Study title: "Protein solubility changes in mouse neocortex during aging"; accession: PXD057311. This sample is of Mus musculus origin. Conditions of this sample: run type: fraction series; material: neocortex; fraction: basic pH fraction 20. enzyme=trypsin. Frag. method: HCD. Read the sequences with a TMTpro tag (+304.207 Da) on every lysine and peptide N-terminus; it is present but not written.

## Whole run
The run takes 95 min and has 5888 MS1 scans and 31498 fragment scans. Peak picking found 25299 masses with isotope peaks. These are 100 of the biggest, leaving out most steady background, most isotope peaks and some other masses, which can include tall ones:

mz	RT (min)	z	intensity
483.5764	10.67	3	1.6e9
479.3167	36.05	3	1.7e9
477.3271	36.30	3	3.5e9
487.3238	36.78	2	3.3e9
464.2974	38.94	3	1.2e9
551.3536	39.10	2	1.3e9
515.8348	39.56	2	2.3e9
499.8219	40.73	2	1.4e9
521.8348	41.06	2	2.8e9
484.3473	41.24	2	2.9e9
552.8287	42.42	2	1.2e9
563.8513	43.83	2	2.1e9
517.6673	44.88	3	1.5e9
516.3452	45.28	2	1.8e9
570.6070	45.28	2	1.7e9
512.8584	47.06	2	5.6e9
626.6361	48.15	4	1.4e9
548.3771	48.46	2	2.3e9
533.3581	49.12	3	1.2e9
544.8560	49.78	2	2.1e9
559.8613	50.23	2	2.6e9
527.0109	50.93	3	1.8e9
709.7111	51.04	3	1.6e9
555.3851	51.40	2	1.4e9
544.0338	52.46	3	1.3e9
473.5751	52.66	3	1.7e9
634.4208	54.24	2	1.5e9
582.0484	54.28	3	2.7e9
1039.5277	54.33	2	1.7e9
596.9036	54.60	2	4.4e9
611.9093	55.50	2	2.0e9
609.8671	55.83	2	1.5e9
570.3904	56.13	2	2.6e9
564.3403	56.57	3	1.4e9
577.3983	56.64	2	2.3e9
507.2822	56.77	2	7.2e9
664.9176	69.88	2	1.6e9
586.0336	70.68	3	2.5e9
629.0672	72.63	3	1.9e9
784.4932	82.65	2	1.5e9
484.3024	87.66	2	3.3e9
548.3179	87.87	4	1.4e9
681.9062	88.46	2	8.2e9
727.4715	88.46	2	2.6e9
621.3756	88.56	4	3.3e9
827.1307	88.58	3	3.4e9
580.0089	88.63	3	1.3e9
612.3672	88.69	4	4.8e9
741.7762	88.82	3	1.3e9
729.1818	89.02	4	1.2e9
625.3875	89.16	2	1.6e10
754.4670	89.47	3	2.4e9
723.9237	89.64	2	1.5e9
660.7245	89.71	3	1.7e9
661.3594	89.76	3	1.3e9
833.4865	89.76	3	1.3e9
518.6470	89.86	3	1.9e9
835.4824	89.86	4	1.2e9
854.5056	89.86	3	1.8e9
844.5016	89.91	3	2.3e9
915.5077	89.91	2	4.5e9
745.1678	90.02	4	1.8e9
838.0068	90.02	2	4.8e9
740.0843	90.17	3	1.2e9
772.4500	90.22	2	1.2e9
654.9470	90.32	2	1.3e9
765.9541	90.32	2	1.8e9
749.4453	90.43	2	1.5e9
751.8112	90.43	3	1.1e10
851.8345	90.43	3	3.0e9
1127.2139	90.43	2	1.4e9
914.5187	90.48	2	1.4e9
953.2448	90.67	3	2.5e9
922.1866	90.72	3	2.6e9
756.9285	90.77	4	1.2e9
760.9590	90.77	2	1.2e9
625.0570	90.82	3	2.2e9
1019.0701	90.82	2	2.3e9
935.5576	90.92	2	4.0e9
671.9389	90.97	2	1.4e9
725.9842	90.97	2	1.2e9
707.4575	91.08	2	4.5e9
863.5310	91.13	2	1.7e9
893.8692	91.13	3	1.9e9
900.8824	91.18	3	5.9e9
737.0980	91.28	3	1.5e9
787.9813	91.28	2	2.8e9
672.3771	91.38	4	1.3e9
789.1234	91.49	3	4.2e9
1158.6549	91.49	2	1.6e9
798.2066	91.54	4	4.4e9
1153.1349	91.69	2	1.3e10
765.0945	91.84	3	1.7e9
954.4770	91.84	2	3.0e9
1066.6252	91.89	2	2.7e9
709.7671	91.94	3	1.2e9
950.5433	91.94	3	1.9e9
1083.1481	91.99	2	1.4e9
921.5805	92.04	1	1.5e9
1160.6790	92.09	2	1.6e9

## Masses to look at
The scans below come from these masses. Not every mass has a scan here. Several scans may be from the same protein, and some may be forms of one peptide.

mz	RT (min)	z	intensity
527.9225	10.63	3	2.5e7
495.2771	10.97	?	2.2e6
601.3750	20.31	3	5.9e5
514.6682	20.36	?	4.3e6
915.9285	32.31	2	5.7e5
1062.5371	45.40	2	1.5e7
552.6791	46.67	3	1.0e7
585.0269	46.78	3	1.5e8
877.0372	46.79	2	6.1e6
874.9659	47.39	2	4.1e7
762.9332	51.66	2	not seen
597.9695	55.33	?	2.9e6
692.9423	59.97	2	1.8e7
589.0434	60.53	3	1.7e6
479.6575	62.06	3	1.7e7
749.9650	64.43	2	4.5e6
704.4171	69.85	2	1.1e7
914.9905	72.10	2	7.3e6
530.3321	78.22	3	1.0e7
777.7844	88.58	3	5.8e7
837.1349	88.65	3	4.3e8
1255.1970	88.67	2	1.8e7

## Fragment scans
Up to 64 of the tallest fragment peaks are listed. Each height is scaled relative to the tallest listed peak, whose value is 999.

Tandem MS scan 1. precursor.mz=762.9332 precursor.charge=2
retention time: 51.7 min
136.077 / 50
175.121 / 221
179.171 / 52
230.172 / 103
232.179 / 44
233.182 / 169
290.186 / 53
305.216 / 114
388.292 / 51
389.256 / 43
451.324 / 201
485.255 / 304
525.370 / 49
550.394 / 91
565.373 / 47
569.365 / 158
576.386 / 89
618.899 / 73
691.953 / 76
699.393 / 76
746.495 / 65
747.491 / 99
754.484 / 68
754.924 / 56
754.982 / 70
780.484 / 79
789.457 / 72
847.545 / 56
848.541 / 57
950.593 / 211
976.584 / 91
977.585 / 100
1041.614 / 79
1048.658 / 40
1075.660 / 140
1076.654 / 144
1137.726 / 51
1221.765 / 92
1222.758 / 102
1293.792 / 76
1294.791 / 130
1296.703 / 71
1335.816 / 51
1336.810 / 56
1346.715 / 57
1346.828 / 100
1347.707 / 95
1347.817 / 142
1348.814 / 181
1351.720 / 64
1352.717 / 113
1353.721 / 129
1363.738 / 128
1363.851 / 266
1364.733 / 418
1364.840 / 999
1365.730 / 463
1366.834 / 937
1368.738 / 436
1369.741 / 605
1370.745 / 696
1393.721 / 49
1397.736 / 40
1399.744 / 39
Marked peaks: [(175.121, "y_1"), (485.255, "y_3"), (136.077, "Y immonium"), (305.216, "cleaved tag")]
Top hit: MKGDYFR, probability 80% / none of these, probability 20%

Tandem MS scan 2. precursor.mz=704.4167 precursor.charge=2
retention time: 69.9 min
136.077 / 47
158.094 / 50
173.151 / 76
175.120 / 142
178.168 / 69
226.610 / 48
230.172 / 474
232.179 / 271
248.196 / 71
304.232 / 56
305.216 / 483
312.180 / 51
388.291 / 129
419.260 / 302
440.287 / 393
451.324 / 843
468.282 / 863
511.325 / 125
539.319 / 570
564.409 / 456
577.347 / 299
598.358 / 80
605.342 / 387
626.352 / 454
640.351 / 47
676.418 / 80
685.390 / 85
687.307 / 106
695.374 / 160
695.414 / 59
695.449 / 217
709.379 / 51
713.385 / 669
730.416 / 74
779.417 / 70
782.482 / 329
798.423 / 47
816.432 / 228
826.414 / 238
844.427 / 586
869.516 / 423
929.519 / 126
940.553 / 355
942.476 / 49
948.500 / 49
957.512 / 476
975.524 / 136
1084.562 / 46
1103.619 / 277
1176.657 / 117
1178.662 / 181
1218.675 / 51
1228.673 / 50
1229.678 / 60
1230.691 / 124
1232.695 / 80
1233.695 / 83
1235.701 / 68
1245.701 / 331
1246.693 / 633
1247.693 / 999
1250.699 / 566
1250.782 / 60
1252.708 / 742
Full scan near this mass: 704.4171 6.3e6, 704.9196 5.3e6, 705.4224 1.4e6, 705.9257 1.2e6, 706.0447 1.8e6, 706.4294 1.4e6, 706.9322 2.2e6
Marked peaks: [(451.324, "y_1"), (564.409, "y_2"), (695.449, "y_3"), (782.482, "y_4"), (869.516, "y_5"), (940.553, "y_6"), (468.282, "b_1"), (539.319, "b_2"), (626.352, "b_3"), (713.385, "b_4"), (844.427, "b_5"), (957.512, "b_6"), (695.374, "b_4-H2O"), (826.414, "b_5-H2O"), (440.287, "a_1"), (511.325, "a_2"), (598.358, "a_3"), (685.390, "a_4"), (816.432, "a_5"), (929.519, "a_6"), (695.414, "parent-H2O²⁺"), (136.077, "Y immonium"), (305.216, "cleaved tag")]
Top hit: YASSMLK, probability 99%

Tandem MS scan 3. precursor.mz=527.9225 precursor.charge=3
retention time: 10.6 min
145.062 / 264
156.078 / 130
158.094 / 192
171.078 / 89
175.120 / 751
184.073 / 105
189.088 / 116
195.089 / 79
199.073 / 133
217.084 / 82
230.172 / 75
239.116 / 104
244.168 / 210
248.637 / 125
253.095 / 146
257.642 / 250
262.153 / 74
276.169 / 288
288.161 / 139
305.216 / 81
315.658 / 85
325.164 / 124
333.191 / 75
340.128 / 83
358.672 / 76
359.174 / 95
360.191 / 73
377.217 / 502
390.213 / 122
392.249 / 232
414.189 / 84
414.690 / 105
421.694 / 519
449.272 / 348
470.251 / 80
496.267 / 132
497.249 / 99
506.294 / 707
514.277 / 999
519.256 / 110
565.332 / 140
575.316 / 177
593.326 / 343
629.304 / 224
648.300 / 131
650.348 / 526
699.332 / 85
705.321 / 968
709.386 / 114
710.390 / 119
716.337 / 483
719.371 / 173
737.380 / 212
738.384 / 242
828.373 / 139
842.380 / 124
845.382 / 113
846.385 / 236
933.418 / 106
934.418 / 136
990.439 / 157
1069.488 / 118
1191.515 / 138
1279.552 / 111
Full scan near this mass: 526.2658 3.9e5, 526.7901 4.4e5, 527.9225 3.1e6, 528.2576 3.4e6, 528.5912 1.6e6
Marked peaks: [(175.120, "y_1"), (276.169, "y_2"), (377.217, "y_3"), (514.277, "y_4"), (257.642, "y_4²⁺"), (629.304, "y_5"), (716.337, "y_6"), (358.672, "y_6²⁺"), (845.382, "y_7"), (392.249, "b_1"), (449.272, "b_2"), (506.294, "b_3"), (593.326, "b_4"), (650.348, "b_5"), (737.380, "b_6"), (158.094, "y_1-NH3"), (360.191, "y_3-NH3"), (496.267, "y_4-H2O"), (497.249, "y_4-NH3"), (248.637, "y_4-H2O²⁺"), (414.189, "y_7-H2O²⁺"), (575.316, "b_4-H2O"), (719.371, "b_6-H2O"), (565.332, "a_4"), (709.386, "a_6"), (145.062, "int GS"), (189.088, "int SE-CO"), (199.073, "int SE-H2O"), (217.084, "int SE"), (239.116, "int HT"), (253.095, "int DH"), (340.128, "int SDH"), (305.216, "cleaved tag")]
Top hit: SGGSGSESDHTTR, probability 99%

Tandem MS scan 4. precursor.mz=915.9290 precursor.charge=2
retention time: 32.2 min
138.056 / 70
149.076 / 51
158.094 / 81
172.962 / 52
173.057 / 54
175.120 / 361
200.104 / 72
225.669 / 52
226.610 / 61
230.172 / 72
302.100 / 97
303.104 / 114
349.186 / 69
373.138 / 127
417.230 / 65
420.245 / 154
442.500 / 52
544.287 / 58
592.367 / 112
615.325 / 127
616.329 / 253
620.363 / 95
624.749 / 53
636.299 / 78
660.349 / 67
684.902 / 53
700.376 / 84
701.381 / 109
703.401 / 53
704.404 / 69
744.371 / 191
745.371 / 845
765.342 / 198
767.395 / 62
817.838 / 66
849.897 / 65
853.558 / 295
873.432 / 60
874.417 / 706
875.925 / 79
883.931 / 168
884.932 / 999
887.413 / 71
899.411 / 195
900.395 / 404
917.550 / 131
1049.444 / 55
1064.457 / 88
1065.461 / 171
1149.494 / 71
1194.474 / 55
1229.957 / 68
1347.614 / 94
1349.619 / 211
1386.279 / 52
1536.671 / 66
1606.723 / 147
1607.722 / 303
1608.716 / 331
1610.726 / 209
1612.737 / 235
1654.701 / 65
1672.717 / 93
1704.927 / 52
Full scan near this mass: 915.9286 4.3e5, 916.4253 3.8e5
Marked peaks: [(175.120, "y_1"), (349.186, "y_3"), (636.299, "y_6"), (765.342, "y_7"), (1064.457, "y_10"), (420.245, "b_1"), (620.363, "b_3"), (767.395, "b_4"), (158.094, "y_1-NH3"), (1194.474, "y_11-NH3"), (1347.614, "y_13-CH4SO"), (703.401, "b_4-CH4SO"), (592.367, "a_3"), (883.931, "parent-CH4SO²⁺")]
Top hit: DSLM(+15.99)PSDEASESSR, probability 90%

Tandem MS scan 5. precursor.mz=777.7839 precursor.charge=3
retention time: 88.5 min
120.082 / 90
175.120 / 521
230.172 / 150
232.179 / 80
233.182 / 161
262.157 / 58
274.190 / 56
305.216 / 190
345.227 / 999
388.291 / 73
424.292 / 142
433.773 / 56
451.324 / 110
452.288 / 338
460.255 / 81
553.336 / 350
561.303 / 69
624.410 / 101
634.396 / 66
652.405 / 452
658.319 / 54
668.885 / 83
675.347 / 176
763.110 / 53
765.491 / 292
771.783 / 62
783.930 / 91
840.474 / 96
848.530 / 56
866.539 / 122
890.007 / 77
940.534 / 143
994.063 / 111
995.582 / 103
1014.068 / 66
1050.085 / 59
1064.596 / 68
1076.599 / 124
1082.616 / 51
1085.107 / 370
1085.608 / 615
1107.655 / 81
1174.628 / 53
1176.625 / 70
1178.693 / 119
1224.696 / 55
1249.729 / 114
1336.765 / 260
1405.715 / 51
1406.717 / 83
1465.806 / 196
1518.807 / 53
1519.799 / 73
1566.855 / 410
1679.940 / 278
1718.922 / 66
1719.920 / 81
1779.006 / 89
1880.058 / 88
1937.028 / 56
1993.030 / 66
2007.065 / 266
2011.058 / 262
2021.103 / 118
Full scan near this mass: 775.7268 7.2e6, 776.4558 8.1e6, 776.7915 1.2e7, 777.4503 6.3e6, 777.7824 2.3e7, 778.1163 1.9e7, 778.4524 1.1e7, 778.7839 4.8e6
Marked peaks: [(175.120, "y_1"), (274.190, "y_2"), (345.227, "y_3"), (460.255, "y_4"), (561.303, "y_5"), (675.347, "y_6"), (1107.655, "y_7"), (1178.693, "y_8"), (1249.729, "y_9"), (1336.765, "y_10"), (668.885, "y_10²⁺"), (1465.806, "y_11"), (1566.855, "y_12"), (783.930, "y_12²⁺"), (1679.940, "y_13"), (840.474, "y_13²⁺"), (1779.006, "y_14"), (890.007, "y_14²⁺"), (1880.058, "y_15"), (940.534, "y_15²⁺"), (452.288, "b_1"), (553.336, "b_2"), (652.405, "b_3"), (765.491, "b_4"), (866.539, "b_5"), (995.582, "b_6"), (1082.616, "b_7"), (1224.696, "b_9"), (994.063, "b_13²⁺"), (658.319, "y_6-NH3"), (634.396, "b_3-H2O"), (848.530, "b_5-H2O"), (1064.596, "b_7-H2O"), (424.292, "a_1"), (624.410, "a_3"), (771.783, "parent-H2O³⁺"), (120.082, "F immonium"), (305.216, "cleaved tag")]
Top hit: FTVLTESAAKNTDAVR, probability 99%

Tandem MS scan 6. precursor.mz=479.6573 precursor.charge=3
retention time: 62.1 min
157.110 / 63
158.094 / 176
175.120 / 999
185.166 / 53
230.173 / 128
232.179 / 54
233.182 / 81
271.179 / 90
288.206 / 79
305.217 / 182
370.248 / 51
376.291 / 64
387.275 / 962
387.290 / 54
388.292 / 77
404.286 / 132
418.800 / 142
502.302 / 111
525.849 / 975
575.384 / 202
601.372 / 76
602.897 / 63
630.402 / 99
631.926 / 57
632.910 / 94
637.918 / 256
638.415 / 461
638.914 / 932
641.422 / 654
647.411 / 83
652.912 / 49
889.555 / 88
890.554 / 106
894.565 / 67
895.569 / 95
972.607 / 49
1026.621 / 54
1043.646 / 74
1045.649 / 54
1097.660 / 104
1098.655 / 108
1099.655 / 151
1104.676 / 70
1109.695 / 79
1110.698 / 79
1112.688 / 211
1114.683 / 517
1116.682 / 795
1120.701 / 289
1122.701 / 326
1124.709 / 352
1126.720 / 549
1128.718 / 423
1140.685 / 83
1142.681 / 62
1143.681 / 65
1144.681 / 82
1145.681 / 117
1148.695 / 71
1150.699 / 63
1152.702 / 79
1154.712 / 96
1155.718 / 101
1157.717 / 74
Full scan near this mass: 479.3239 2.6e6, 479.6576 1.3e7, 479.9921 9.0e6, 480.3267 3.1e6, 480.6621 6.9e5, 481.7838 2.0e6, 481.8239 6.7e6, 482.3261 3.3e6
Marked peaks: [(175.120, "y_1"), (288.206, "y_2"), (387.275, "y_3"), (502.302, "y_4"), (601.372, "y_5"), (404.286, "b_1"), (418.800, "b_2²⁺"), (525.849, "b_4²⁺"), (575.384, "b_5²⁺"), (631.926, "b_6²⁺"), (157.110, "y_1-H2O"), (158.094, "y_1-NH3"), (271.179, "y_2-NH3"), (370.248, "y_3-NH3"), (376.291, "a_1"), (647.411, "int KVD"), (305.217, "cleaved tag")]
Top hit: VKVDVLR, probability 99%

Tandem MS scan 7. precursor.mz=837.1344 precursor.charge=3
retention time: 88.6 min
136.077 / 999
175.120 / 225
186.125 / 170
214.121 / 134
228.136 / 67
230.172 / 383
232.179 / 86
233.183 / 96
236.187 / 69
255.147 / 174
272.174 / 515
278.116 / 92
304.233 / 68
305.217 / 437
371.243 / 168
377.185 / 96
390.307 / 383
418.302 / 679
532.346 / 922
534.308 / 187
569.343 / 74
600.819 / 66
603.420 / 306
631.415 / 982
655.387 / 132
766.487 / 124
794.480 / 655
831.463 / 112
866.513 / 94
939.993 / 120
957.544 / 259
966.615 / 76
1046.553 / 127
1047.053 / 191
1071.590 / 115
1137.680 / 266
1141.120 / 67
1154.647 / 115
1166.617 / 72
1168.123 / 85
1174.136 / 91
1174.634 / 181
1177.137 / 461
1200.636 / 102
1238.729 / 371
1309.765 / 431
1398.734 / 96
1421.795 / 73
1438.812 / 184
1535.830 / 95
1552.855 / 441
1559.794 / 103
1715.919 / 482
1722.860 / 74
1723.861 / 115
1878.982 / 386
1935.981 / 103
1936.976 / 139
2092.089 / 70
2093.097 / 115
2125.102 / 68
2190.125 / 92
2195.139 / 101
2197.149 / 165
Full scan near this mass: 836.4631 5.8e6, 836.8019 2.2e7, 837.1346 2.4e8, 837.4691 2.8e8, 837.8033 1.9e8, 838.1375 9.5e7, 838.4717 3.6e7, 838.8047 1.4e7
Marked peaks: [(175.120, "y_1"), (272.174, "y_2"), (371.243, "y_3"), (186.125, "y_3²⁺"), (534.308, "y_4"), (966.615, "y_5"), (1137.680, "y_7"), (569.343, "y_7²⁺"), (1238.729, "y_8"), (1309.765, "y_9"), (655.387, "y_9²⁺"), (1438.812, "y_10"), (1552.855, "y_11"), (1715.919, "y_12"), (1878.982, "y_13"), (939.993, "y_13²⁺"), (2092.089, "y_15"), (1046.553, "y_15²⁺"), (418.302, "b_1"), (532.346, "b_2"), (631.415, "b_3"), (794.480, "b_4"), (957.544, "b_5"), (1071.590, "b_6"), (1200.636, "b_7"), (255.147, "y_2-NH3"), (1421.795, "y_10-NH3"), (1535.830, "y_11-NH3"), (390.307, "a_1"), (603.420, "a_3"), (766.487, "a_4"), (831.463, "parent-NH3³⁺"), (214.121, "int NV"), (278.116, "int YN"), (377.185, "int NVY"), (136.077, "Y immonium"), (305.217, "cleaved tag"), (1047.053, "y_15²⁺ 13C"), (2093.097, "y_15 13C")]
Top hit: INVYYNEATGNKYVPR, probability 99%

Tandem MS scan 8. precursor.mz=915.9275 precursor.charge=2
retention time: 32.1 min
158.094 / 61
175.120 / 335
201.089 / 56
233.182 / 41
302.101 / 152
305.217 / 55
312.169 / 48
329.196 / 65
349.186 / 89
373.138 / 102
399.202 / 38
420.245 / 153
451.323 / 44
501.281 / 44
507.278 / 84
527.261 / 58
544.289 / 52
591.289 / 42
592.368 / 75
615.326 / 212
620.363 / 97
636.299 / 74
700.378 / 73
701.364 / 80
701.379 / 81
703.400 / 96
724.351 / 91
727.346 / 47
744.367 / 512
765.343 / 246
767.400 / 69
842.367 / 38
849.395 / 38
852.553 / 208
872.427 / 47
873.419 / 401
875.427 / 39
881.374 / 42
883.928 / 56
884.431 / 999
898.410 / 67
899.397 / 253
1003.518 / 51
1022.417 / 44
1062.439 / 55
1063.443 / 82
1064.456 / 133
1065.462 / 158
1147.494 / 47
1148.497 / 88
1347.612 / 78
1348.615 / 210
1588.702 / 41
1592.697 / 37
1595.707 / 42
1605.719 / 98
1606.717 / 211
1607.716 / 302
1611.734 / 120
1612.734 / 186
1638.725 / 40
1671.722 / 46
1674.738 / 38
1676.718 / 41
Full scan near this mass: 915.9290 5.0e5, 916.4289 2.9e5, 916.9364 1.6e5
The same precursor as scan 4 and at about the same time. The peaks in common include scan 4's b_1, b_3, b_4, y_1, y_3, y_6, y_7 and y_10.
Marked peaks: [(175.120, "y_1"), (349.186, "y_3"), (636.299, "y_6"), (765.343, "y_7"), (1064.456, "y_10"), (420.245, "b_1"), (507.278, "b_2"), (620.363, "b_3"), (767.400, "b_4"), (158.094, "y_1-NH3"), (1147.494, "y_11-CH4SO"), (1347.612, "y_13-CH4SO"), (703.400, "b_4-CH4SO"), (1638.725, "b_13-H2O"), (592.368, "a_3"), (883.928, "parent-CH4SO²⁺"), (305.217, "cleaved tag"), (1065.462, "y_10 13C")]
Top hit: DSLM(+15.99)PSDEASESSR, probability 99%

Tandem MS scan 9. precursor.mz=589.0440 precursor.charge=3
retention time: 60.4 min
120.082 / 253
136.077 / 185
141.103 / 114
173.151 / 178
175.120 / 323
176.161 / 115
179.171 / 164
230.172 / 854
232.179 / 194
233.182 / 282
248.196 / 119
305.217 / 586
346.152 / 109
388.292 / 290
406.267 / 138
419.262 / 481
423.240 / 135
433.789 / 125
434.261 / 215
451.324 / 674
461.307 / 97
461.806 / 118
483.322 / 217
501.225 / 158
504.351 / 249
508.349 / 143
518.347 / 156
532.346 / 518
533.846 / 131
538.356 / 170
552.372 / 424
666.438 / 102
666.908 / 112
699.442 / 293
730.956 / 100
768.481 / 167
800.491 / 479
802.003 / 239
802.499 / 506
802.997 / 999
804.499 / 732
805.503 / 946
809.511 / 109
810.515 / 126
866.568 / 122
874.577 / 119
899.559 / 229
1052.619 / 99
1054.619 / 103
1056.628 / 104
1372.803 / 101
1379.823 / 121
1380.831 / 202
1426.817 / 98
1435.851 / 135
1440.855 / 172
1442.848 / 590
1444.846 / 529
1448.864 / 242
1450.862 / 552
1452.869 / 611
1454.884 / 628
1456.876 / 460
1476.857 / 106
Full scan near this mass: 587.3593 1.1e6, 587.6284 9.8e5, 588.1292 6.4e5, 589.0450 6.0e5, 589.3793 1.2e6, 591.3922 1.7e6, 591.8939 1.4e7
Marked peaks: [(451.324, "y_1"), (552.372, "y_2"), (699.442, "y_3"), (800.491, "y_4"), (899.559, "y_5"), (666.438, "y_6²⁺"), (434.261, "b_1"), (866.568, "b_2"), (433.789, "b_2²⁺"), (483.322, "b_3²⁺"), (533.846, "b_4²⁺"), (406.267, "a_1"), (120.082, "F immonium"), (305.217, "cleaved tag")]
Top hit: EKVTFTK, probability 99%

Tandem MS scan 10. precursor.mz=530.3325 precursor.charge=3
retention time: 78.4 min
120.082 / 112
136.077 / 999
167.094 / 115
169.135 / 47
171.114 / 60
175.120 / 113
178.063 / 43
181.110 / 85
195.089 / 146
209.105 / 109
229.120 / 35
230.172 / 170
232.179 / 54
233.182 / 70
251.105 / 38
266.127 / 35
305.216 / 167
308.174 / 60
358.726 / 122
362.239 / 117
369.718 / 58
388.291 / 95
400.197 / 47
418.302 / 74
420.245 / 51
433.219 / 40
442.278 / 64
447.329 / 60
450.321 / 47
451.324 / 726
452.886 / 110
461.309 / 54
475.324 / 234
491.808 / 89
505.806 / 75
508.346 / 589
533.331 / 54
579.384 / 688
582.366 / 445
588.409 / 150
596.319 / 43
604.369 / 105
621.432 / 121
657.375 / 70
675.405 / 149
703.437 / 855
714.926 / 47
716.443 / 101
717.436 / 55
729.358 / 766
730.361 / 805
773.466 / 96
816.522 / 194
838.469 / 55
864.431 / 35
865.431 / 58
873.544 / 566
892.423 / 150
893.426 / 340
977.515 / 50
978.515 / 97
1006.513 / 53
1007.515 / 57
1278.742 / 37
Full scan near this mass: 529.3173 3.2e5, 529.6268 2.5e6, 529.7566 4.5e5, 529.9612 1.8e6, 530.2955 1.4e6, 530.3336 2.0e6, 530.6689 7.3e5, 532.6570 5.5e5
Marked peaks: [(451.324, "y_1"), (508.346, "y_2"), (579.384, "y_3"), (716.443, "y_4"), (358.726, "y_4²⁺"), (773.466, "y_5"), (362.239, "b_1"), (475.324, "b_2"), (588.409, "b_3"), (703.437, "b_4"), (816.522, "b_5"), (873.544, "b_6"), (505.806, "b_7²⁺"), (447.329, "a_2"), (167.094, "int GH-CO"), (171.114, "int LG"), (181.110, "int HA-CO"), (195.089, "int GH"), (209.105, "int HA"), (229.120, "int LD"), (266.127, "int GHA"), (308.174, "int LGH"), (305.216, "cleaved tag")]
Top hit: GLLDLGHAGK, probability 99%

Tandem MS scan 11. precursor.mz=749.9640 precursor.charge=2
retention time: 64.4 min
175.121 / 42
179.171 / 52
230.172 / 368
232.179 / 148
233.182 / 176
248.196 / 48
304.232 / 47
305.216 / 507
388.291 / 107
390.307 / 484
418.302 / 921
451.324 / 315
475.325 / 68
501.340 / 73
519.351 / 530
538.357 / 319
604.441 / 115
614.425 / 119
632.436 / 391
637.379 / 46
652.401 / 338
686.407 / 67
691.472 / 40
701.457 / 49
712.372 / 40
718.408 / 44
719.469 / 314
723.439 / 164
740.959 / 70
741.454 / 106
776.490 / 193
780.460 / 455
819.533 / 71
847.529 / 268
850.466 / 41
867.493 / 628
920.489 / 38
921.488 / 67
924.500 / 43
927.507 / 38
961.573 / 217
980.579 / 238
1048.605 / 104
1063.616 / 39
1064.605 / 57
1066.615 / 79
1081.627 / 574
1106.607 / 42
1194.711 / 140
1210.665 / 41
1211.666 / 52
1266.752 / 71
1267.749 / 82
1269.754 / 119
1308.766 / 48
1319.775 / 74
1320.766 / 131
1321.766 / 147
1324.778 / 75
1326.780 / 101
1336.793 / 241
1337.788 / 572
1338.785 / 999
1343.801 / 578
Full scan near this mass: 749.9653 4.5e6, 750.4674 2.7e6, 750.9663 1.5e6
Marked peaks: [(451.324, "y_1"), (538.357, "y_2"), (652.401, "y_3"), (723.439, "y_4"), (780.460, "y_5"), (867.493, "y_6"), (980.579, "y_7"), (1081.627, "y_8"), (418.302, "b_1"), (519.351, "b_2"), (632.436, "b_3"), (719.469, "b_4"), (776.490, "b_5"), (847.529, "b_6"), (961.573, "b_7"), (1048.605, "b_8"), (850.466, "y_6-NH3"), (1063.616, "y_8-H2O"), (1064.605, "y_8-NH3"), (501.340, "b_2-H2O"), (614.425, "b_3-H2O"), (701.457, "b_4-H2O"), (390.307, "a_1"), (604.441, "a_3"), (691.472, "a_4"), (819.533, "a_6"), (740.959, "parent-H2O²⁺"), (741.454, "parent-NH3²⁺"), (305.216, "cleaved tag")]
Top hit: ITLSGANSK, probability 99%

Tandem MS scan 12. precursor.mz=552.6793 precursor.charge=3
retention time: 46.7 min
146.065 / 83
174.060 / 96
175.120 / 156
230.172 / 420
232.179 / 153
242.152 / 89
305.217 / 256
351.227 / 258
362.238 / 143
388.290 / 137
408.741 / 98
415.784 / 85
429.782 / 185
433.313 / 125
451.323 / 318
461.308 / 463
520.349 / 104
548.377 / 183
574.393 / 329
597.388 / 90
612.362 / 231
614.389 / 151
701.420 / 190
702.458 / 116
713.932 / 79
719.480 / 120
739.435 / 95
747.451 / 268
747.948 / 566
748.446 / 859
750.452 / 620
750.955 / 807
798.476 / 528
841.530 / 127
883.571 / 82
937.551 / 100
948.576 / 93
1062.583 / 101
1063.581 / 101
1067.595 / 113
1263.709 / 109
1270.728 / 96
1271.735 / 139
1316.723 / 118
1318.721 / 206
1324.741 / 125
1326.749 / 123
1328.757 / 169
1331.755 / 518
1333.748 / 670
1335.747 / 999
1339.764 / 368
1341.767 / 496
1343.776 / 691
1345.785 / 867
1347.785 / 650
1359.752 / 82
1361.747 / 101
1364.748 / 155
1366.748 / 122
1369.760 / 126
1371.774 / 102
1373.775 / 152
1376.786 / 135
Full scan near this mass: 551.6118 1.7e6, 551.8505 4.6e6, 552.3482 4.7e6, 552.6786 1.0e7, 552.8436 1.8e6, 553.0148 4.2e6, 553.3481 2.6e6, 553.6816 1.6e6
Marked peaks: [(451.323, "y_1"), (614.389, "y_2"), (701.420, "y_3"), (798.476, "y_4"), (362.238, "b_1"), (461.308, "b_2"), (574.393, "b_3"), (702.458, "b_4"), (429.782, "b_5²⁺"), (937.551, "y_5-NH3"), (841.530, "b_5-NH3"), (433.313, "a_2"), (305.217, "cleaved tag")]
Top hit: GVLQRPSYK, probability 99%

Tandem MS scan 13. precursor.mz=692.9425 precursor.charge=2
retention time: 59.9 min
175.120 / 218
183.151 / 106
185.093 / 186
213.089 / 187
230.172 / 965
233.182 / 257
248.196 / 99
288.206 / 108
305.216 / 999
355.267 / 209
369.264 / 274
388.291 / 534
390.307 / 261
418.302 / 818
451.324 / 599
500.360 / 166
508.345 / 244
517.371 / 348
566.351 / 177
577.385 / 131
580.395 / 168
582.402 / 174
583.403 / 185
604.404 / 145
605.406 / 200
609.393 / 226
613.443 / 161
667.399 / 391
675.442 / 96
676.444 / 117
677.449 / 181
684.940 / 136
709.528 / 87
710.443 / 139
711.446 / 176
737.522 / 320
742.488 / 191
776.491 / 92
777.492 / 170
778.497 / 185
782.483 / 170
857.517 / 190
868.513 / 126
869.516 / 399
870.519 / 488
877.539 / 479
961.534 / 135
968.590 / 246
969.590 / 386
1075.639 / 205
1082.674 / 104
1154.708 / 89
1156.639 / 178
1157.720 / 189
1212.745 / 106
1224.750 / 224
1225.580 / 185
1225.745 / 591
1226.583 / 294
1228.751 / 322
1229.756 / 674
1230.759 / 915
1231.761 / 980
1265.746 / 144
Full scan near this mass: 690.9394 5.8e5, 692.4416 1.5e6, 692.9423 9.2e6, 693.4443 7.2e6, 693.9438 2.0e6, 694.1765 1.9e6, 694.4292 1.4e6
Marked peaks: [(451.324, "y_1"), (508.345, "y_2"), (609.393, "y_3"), (710.443, "y_4"), (868.513, "y_6"), (418.302, "b_1"), (517.371, "b_2"), (604.404, "b_3"), (675.442, "b_4"), (776.491, "b_5"), (877.539, "b_6"), (390.307, "a_1"), (305.216, "cleaved tag")]
Top hit: LVSATTGK, probability 99%

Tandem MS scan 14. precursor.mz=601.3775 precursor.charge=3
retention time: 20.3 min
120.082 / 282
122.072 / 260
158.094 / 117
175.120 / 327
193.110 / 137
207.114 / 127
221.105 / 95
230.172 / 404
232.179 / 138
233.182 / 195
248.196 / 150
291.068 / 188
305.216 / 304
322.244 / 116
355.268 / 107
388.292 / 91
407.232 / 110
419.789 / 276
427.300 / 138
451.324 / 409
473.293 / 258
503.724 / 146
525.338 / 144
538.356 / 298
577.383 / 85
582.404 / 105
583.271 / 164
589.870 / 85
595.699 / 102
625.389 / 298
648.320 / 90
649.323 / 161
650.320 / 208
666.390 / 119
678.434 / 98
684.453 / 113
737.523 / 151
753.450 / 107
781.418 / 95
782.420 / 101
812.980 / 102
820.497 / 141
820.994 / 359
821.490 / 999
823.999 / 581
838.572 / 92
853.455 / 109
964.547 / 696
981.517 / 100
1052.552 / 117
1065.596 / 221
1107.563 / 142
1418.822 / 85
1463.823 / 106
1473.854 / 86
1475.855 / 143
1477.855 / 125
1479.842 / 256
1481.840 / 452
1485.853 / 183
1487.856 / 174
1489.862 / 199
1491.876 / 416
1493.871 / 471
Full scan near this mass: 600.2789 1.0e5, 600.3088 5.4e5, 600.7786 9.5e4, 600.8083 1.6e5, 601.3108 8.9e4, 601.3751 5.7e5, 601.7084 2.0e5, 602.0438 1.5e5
Marked peaks: [(451.324, "y_1"), (538.356, "y_2"), (625.389, "y_3"), (753.450, "y_4"), (964.547, "y_6"), (1065.596, "y_7"), (737.523, "b_1"), (838.572, "b_2"), (419.789, "b_2²⁺"), (525.338, "b_4²⁺"), (595.699, "parent-NH3³⁺"), (305.216, "cleaved tag")]
Top hit: KTPNQSSK, probability 99%

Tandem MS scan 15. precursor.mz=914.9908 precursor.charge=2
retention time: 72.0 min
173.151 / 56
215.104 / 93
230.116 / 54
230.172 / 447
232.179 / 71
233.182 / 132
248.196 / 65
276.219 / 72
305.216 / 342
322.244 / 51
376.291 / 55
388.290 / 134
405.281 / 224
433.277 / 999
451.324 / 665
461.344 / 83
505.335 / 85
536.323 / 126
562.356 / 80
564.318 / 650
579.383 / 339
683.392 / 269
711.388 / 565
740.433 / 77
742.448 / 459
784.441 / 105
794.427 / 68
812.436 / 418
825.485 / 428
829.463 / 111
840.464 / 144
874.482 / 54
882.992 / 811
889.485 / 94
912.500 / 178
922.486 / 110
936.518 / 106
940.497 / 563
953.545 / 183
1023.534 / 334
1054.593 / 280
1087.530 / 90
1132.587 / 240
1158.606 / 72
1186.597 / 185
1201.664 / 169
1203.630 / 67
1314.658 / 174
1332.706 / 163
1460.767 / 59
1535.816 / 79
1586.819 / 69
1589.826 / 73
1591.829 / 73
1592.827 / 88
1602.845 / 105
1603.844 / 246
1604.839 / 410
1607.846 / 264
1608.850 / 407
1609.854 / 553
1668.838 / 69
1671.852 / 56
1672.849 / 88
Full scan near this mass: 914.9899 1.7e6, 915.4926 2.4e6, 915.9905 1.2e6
Marked peaks: [(451.324, "y_1"), (579.383, "y_2"), (742.448, "y_3"), (889.485, "y_4"), (433.277, "b_1"), (564.318, "b_2"), (711.388, "b_3"), (812.436, "b_4"), (940.497, "b_5"), (1087.530, "b_6"), (562.356, "y_2-NH3"), (825.485, "y_4-CH4SO"), (953.545, "y_5-CH4SO"), (1054.593, "y_6-CH4SO"), (1201.664, "y_7-CH4SO"), (1332.706, "y_8-CH4SO"), (794.427, "b_4-H2O"), (922.486, "b_5-H2O"), (1023.534, "b_6-CH4SO"), (1186.597, "b_7-CH4SO"), (1314.658, "b_8-CH4SO"), (405.281, "a_1"), (536.323, "a_2"), (683.392, "a_3"), (784.441, "a_4"), (912.500, "a_5"), (882.992, "parent-CH4SO²⁺"), (230.116, "int TQ"), (305.216, "cleaved tag")]
Top hit: QMFTQM(+15.99)YQK, probability 99%

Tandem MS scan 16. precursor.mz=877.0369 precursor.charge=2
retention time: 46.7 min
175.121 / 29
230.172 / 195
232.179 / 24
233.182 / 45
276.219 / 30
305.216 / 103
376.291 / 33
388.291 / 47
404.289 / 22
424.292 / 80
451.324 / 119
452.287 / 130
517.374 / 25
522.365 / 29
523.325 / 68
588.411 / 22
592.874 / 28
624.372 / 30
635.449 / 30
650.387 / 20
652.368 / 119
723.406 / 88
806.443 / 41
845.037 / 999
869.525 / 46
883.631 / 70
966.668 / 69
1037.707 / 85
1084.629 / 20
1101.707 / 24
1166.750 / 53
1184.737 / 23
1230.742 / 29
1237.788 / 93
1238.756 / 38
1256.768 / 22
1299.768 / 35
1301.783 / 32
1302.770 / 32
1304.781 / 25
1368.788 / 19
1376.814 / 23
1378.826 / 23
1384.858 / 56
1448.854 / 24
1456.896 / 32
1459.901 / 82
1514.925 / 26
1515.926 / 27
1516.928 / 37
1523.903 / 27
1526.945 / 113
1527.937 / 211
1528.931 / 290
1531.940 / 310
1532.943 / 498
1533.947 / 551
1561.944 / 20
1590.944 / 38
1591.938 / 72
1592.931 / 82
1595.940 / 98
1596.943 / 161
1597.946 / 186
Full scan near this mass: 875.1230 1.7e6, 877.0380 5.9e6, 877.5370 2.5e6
Marked peaks: [(451.324, "y_1"), (883.631, "y_2"), (1101.707, "y_4"), (1230.742, "y_5"), (1301.783, "y_6"), (452.287, "b_1"), (523.325, "b_2"), (652.368, "b_3"), (723.406, "b_4"), (966.668, "y_3-CH4SO"), (1037.707, "y_4-CH4SO"), (1166.750, "y_5-CH4SO"), (1237.788, "y_6-CH4SO"), (806.443, "b_5-CH4SO"), (1238.756, "b_6-CH4SO"), (424.292, "a_1"), (624.372, "a_3"), (845.037, "parent-CH4SO²⁺"), (305.216, "cleaved tag")]
Top hit: FAEAM(+15.99)KK, probability 90%

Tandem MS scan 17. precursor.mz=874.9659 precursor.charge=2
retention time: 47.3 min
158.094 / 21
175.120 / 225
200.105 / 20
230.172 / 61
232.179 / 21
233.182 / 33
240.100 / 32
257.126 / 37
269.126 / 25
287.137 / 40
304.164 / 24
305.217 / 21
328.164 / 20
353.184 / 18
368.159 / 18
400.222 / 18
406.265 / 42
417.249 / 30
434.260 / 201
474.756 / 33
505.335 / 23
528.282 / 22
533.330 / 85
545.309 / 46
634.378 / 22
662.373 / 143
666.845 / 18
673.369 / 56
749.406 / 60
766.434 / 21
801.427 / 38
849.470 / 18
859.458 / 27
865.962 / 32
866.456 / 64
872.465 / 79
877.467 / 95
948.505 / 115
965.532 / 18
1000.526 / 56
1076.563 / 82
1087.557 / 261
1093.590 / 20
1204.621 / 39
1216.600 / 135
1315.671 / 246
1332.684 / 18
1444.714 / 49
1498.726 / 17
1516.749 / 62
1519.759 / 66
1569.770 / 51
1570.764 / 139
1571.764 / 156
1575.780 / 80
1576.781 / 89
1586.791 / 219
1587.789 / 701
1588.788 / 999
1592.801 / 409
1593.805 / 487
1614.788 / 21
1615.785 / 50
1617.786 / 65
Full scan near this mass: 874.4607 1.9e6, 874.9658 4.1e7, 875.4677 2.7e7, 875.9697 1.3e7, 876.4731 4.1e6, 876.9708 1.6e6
Marked peaks: [(175.120, "y_1"), (304.164, "y_2"), (417.249, "y_3"), (545.309, "y_4"), (673.369, "y_5"), (801.427, "y_6"), (872.465, "y_7"), (1000.526, "y_8"), (1087.557, "y_9"), (1216.600, "y_10"), (1315.671, "y_11"), (434.260, "b_1"), (533.330, "b_2"), (662.373, "b_3"), (749.406, "b_4"), (877.467, "b_5"), (948.505, "b_6"), (1076.563, "b_7"), (1204.621, "b_8"), (1332.684, "b_9"), (158.094, "y_1-NH3"), (287.137, "y_2-NH3"), (400.222, "y_3-NH3"), (528.282, "y_4-NH3"), (859.458, "b_5-H2O"), (406.265, "a_1"), (505.335, "a_2"), (634.378, "a_3"), (849.470, "a_5"), (865.962, "parent-H2O²⁺"), (866.456, "parent-NH3²⁺"), (328.164, "int QAQ"), (305.217, "cleaved tag")]
Top hit: EVESQAQQQLER, probability 99%

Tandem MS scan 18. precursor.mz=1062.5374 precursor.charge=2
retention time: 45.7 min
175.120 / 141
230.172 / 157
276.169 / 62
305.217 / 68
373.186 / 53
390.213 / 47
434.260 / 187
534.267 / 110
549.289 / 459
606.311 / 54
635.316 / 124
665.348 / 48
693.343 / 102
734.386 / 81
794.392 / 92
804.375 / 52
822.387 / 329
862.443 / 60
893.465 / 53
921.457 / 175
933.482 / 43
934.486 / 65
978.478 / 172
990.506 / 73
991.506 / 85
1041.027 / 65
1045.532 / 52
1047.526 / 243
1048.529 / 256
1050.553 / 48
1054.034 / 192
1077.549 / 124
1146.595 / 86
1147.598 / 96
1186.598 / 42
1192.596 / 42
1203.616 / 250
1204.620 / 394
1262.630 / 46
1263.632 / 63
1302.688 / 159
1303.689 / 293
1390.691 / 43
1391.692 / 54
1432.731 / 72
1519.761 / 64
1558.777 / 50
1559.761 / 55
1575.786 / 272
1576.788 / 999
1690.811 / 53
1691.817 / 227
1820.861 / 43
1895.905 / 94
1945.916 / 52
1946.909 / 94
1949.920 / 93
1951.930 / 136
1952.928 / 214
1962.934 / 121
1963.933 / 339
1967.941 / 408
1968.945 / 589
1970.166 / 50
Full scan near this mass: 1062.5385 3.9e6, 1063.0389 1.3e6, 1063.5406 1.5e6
Marked peaks: [(175.120, "y_1"), (276.169, "y_2"), (390.213, "y_3"), (534.267, "y_5"), (635.316, "y_6"), (734.386, "y_7"), (862.443, "y_8"), (933.482, "y_9"), (990.506, "y_10"), (1047.526, "y_11"), (1146.595, "y_12"), (1203.616, "y_13"), (1302.688, "y_14"), (1575.786, "y_17"), (1690.811, "y_18"), (434.260, "b_1"), (549.289, "b_2"), (606.311, "b_3"), (693.343, "b_4"), (822.387, "b_5"), (921.457, "b_6"), (978.478, "b_7"), (1077.549, "b_8"), (1262.630, "b_11"), (1390.691, "b_12"), (373.186, "y_3-NH3"), (1186.598, "y_13-NH3"), (804.375, "b_5-H2O"), (665.348, "a_4"), (794.392, "a_5"), (893.465, "a_6"), (305.217, "cleaved tag"), (991.506, "y_10 13C"), (1048.529, "y_11 13C"), (1147.598, "y_12 13C"), (1263.632, "b_11 13C"), (1391.692, "b_12 13C")]
Top hit: EDGSEVGVGGAQVTGSNTR, probability 99%

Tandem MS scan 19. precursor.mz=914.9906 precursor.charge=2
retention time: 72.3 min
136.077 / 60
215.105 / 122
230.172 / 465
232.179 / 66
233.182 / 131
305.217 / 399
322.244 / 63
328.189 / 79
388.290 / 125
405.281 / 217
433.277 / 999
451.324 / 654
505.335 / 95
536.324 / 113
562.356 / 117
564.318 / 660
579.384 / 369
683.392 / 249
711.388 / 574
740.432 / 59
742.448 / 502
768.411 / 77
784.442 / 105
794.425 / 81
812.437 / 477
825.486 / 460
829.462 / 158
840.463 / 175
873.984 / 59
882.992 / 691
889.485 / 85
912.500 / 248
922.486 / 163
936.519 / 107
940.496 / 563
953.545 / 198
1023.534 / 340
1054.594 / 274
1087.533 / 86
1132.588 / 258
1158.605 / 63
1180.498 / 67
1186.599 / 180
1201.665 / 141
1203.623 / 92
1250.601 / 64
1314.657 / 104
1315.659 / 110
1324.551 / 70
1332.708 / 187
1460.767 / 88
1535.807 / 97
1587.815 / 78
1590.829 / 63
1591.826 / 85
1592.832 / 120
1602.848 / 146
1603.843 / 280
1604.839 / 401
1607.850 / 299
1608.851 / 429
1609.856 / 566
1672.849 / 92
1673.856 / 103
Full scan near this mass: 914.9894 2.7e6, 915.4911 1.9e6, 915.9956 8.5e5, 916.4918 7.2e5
Same precursor as scan 15 and at about the same time. Shared peaks include that scan's b_3, b_4, b_5, b_6, y_1, y_2, y_3 and y_4.
Marked peaks: [(451.324, "y_1"), (579.384, "y_2"), (742.448, "y_3"), (889.485, "y_4"), (433.277, "b_1"), (564.318, "b_2"), (711.388, "b_3"), (812.437, "b_4"), (940.496, "b_5"), (1087.533, "b_6"), (1250.601, "b_7"), (562.356, "y_2-NH3"), (825.486, "y_4-CH4SO"), (953.545, "y_5-CH4SO"), (1054.594, "y_6-CH4SO"), (1201.665, "y_7-CH4SO"), (1332.708, "y_8-CH4SO"), (794.425, "b_4-H2O"), (922.486, "b_5-H2O"), (1023.534, "b_6-CH4SO"), (1186.599, "b_7-CH4SO"), (1314.657, "b_8-CH4SO"), (405.281, "a_1"), (536.324, "a_2"), (683.392, "a_3"), (784.442, "a_4"), (912.500, "a_5"), (882.992, "parent-CH4SO²⁺"), (136.077, "Y immonium"), (305.217, "cleaved tag"), (1315.659, "b_8-CH4SO 13C")]
Top hit: QMFTQM(+15.99)YQK, probability 99%

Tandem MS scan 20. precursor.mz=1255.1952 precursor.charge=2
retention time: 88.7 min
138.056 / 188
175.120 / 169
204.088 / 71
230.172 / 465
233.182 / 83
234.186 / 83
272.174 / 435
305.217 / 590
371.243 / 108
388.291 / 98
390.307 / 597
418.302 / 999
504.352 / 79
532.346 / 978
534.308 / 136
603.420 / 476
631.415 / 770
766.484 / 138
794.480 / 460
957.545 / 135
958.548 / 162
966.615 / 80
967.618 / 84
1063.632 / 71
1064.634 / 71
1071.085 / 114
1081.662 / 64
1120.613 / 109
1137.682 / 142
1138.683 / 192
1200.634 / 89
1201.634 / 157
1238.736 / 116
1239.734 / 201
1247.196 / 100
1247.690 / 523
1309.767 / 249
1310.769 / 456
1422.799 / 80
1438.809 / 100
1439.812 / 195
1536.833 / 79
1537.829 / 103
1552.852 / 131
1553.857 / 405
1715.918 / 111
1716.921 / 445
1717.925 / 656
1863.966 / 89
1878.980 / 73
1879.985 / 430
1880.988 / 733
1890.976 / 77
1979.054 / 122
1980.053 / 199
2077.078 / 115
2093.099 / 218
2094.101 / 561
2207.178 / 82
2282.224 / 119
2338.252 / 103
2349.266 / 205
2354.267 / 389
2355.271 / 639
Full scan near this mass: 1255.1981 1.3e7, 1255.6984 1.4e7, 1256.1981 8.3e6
The same neutral mass as scan 7, in a different charge state and at about the same time. The peaks in common include that scan's y_5, y_7, y_8, y_9, y_10, y_11, y_12 and y_13.
Marked peaks: [(175.120, "y_1"), (272.174, "y_2"), (371.243, "y_3"), (534.308, "y_4"), (966.615, "y_5"), (1137.682, "y_7"), (1238.736, "y_8"), (1309.767, "y_9"), (1438.809, "y_10"), (1552.852, "y_11"), (1715.918, "y_12"), (1878.980, "y_13"), (418.302, "b_1"), (532.346, "b_2"), (631.415, "b_3"), (794.480, "b_4"), (957.545, "b_5"), (1200.634, "b_7"), (1063.632, "y_6-NH3"), (390.307, "a_1"), (504.352, "a_2"), (603.420, "a_3"), (766.484, "a_4"), (305.217, "cleaved tag"), (958.548, "b_5 13C"), (967.618, "y_5 13C"), (1064.634, "y_6-NH3 13C"), (1138.683, "y_7 13C")]
Top hit: INVYYNEATGNKYVPR, probability 99%

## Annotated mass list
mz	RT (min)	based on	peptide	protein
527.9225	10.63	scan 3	SGGSGSESDHTTR	Dvl3
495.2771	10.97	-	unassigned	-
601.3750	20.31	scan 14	KTPNQSSK	Znf800
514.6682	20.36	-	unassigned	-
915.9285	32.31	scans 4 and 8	DSLM(+15.99)PSDEASESSR	Cacnb3
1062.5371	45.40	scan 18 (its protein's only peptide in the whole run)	EDGSEVGVGGAQVTGSNTR	Cul3 (rests on one peptide)
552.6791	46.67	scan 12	GVLQRPSYK	Dvl3
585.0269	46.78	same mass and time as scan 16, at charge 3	FAEAM(+15.99)KK	Aldh5a1
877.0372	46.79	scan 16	FAEAM(+15.99)KK	Aldh5a1
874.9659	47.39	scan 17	EVESQAQQQLER	Cacnb3
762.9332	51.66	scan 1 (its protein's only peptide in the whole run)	MKGDYFR (uncertain)	Ywhab (or a close relative), if the peptide is right (rests on one peptide)
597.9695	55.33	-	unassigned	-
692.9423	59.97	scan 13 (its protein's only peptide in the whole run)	LVSATTGK	Aamp (rests on one peptide)
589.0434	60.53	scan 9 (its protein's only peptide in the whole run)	EKVTFTK	Syt16 (rests on one peptide)
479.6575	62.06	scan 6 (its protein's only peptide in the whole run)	VKVDVLR	Akap1 (rests on one peptide)
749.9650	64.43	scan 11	ITLSGANSK	Znf800
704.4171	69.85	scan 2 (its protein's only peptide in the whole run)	YASSMLK	Dvl1 (rests on one peptide)
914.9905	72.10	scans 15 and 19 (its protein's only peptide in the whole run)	QMFTQM(+15.99)YQK	Anxa7 (rests on one peptide)
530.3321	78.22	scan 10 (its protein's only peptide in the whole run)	GLLDLGHAGK	Mcm3ap (rests on one peptide)
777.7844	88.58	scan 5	FTVLTESAAKNTDAVR	Nefl
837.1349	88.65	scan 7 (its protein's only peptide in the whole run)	INVYYNEATGNKYVPR	Tubb2b (rests on one peptide)
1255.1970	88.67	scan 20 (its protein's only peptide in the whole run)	INVYYNEATGNKYVPR	Tubb2b (rests on one peptide)

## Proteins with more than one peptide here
- Scans 3 and 12: 2 peptides of Segment polarity protein dishevelled homolog DVL-3 (Dvl3, Q61062). These scans cover residues 35-43 and 598-610 of its 716 residues.
- Scans 4, 8 and 17: 2 peptides of Voltage-dependent L-type calcium channel subunit beta-3 (Cacnb3, P54285). These scans cover residues 43-54 and 398-411 of its 484 residues.
- Scans 11 and 14: 2 peptides of Zinc finger protein 800 (Znf800, Q0VEE6). These scans cover residues 269-276 and 384-392 of its 662 residues.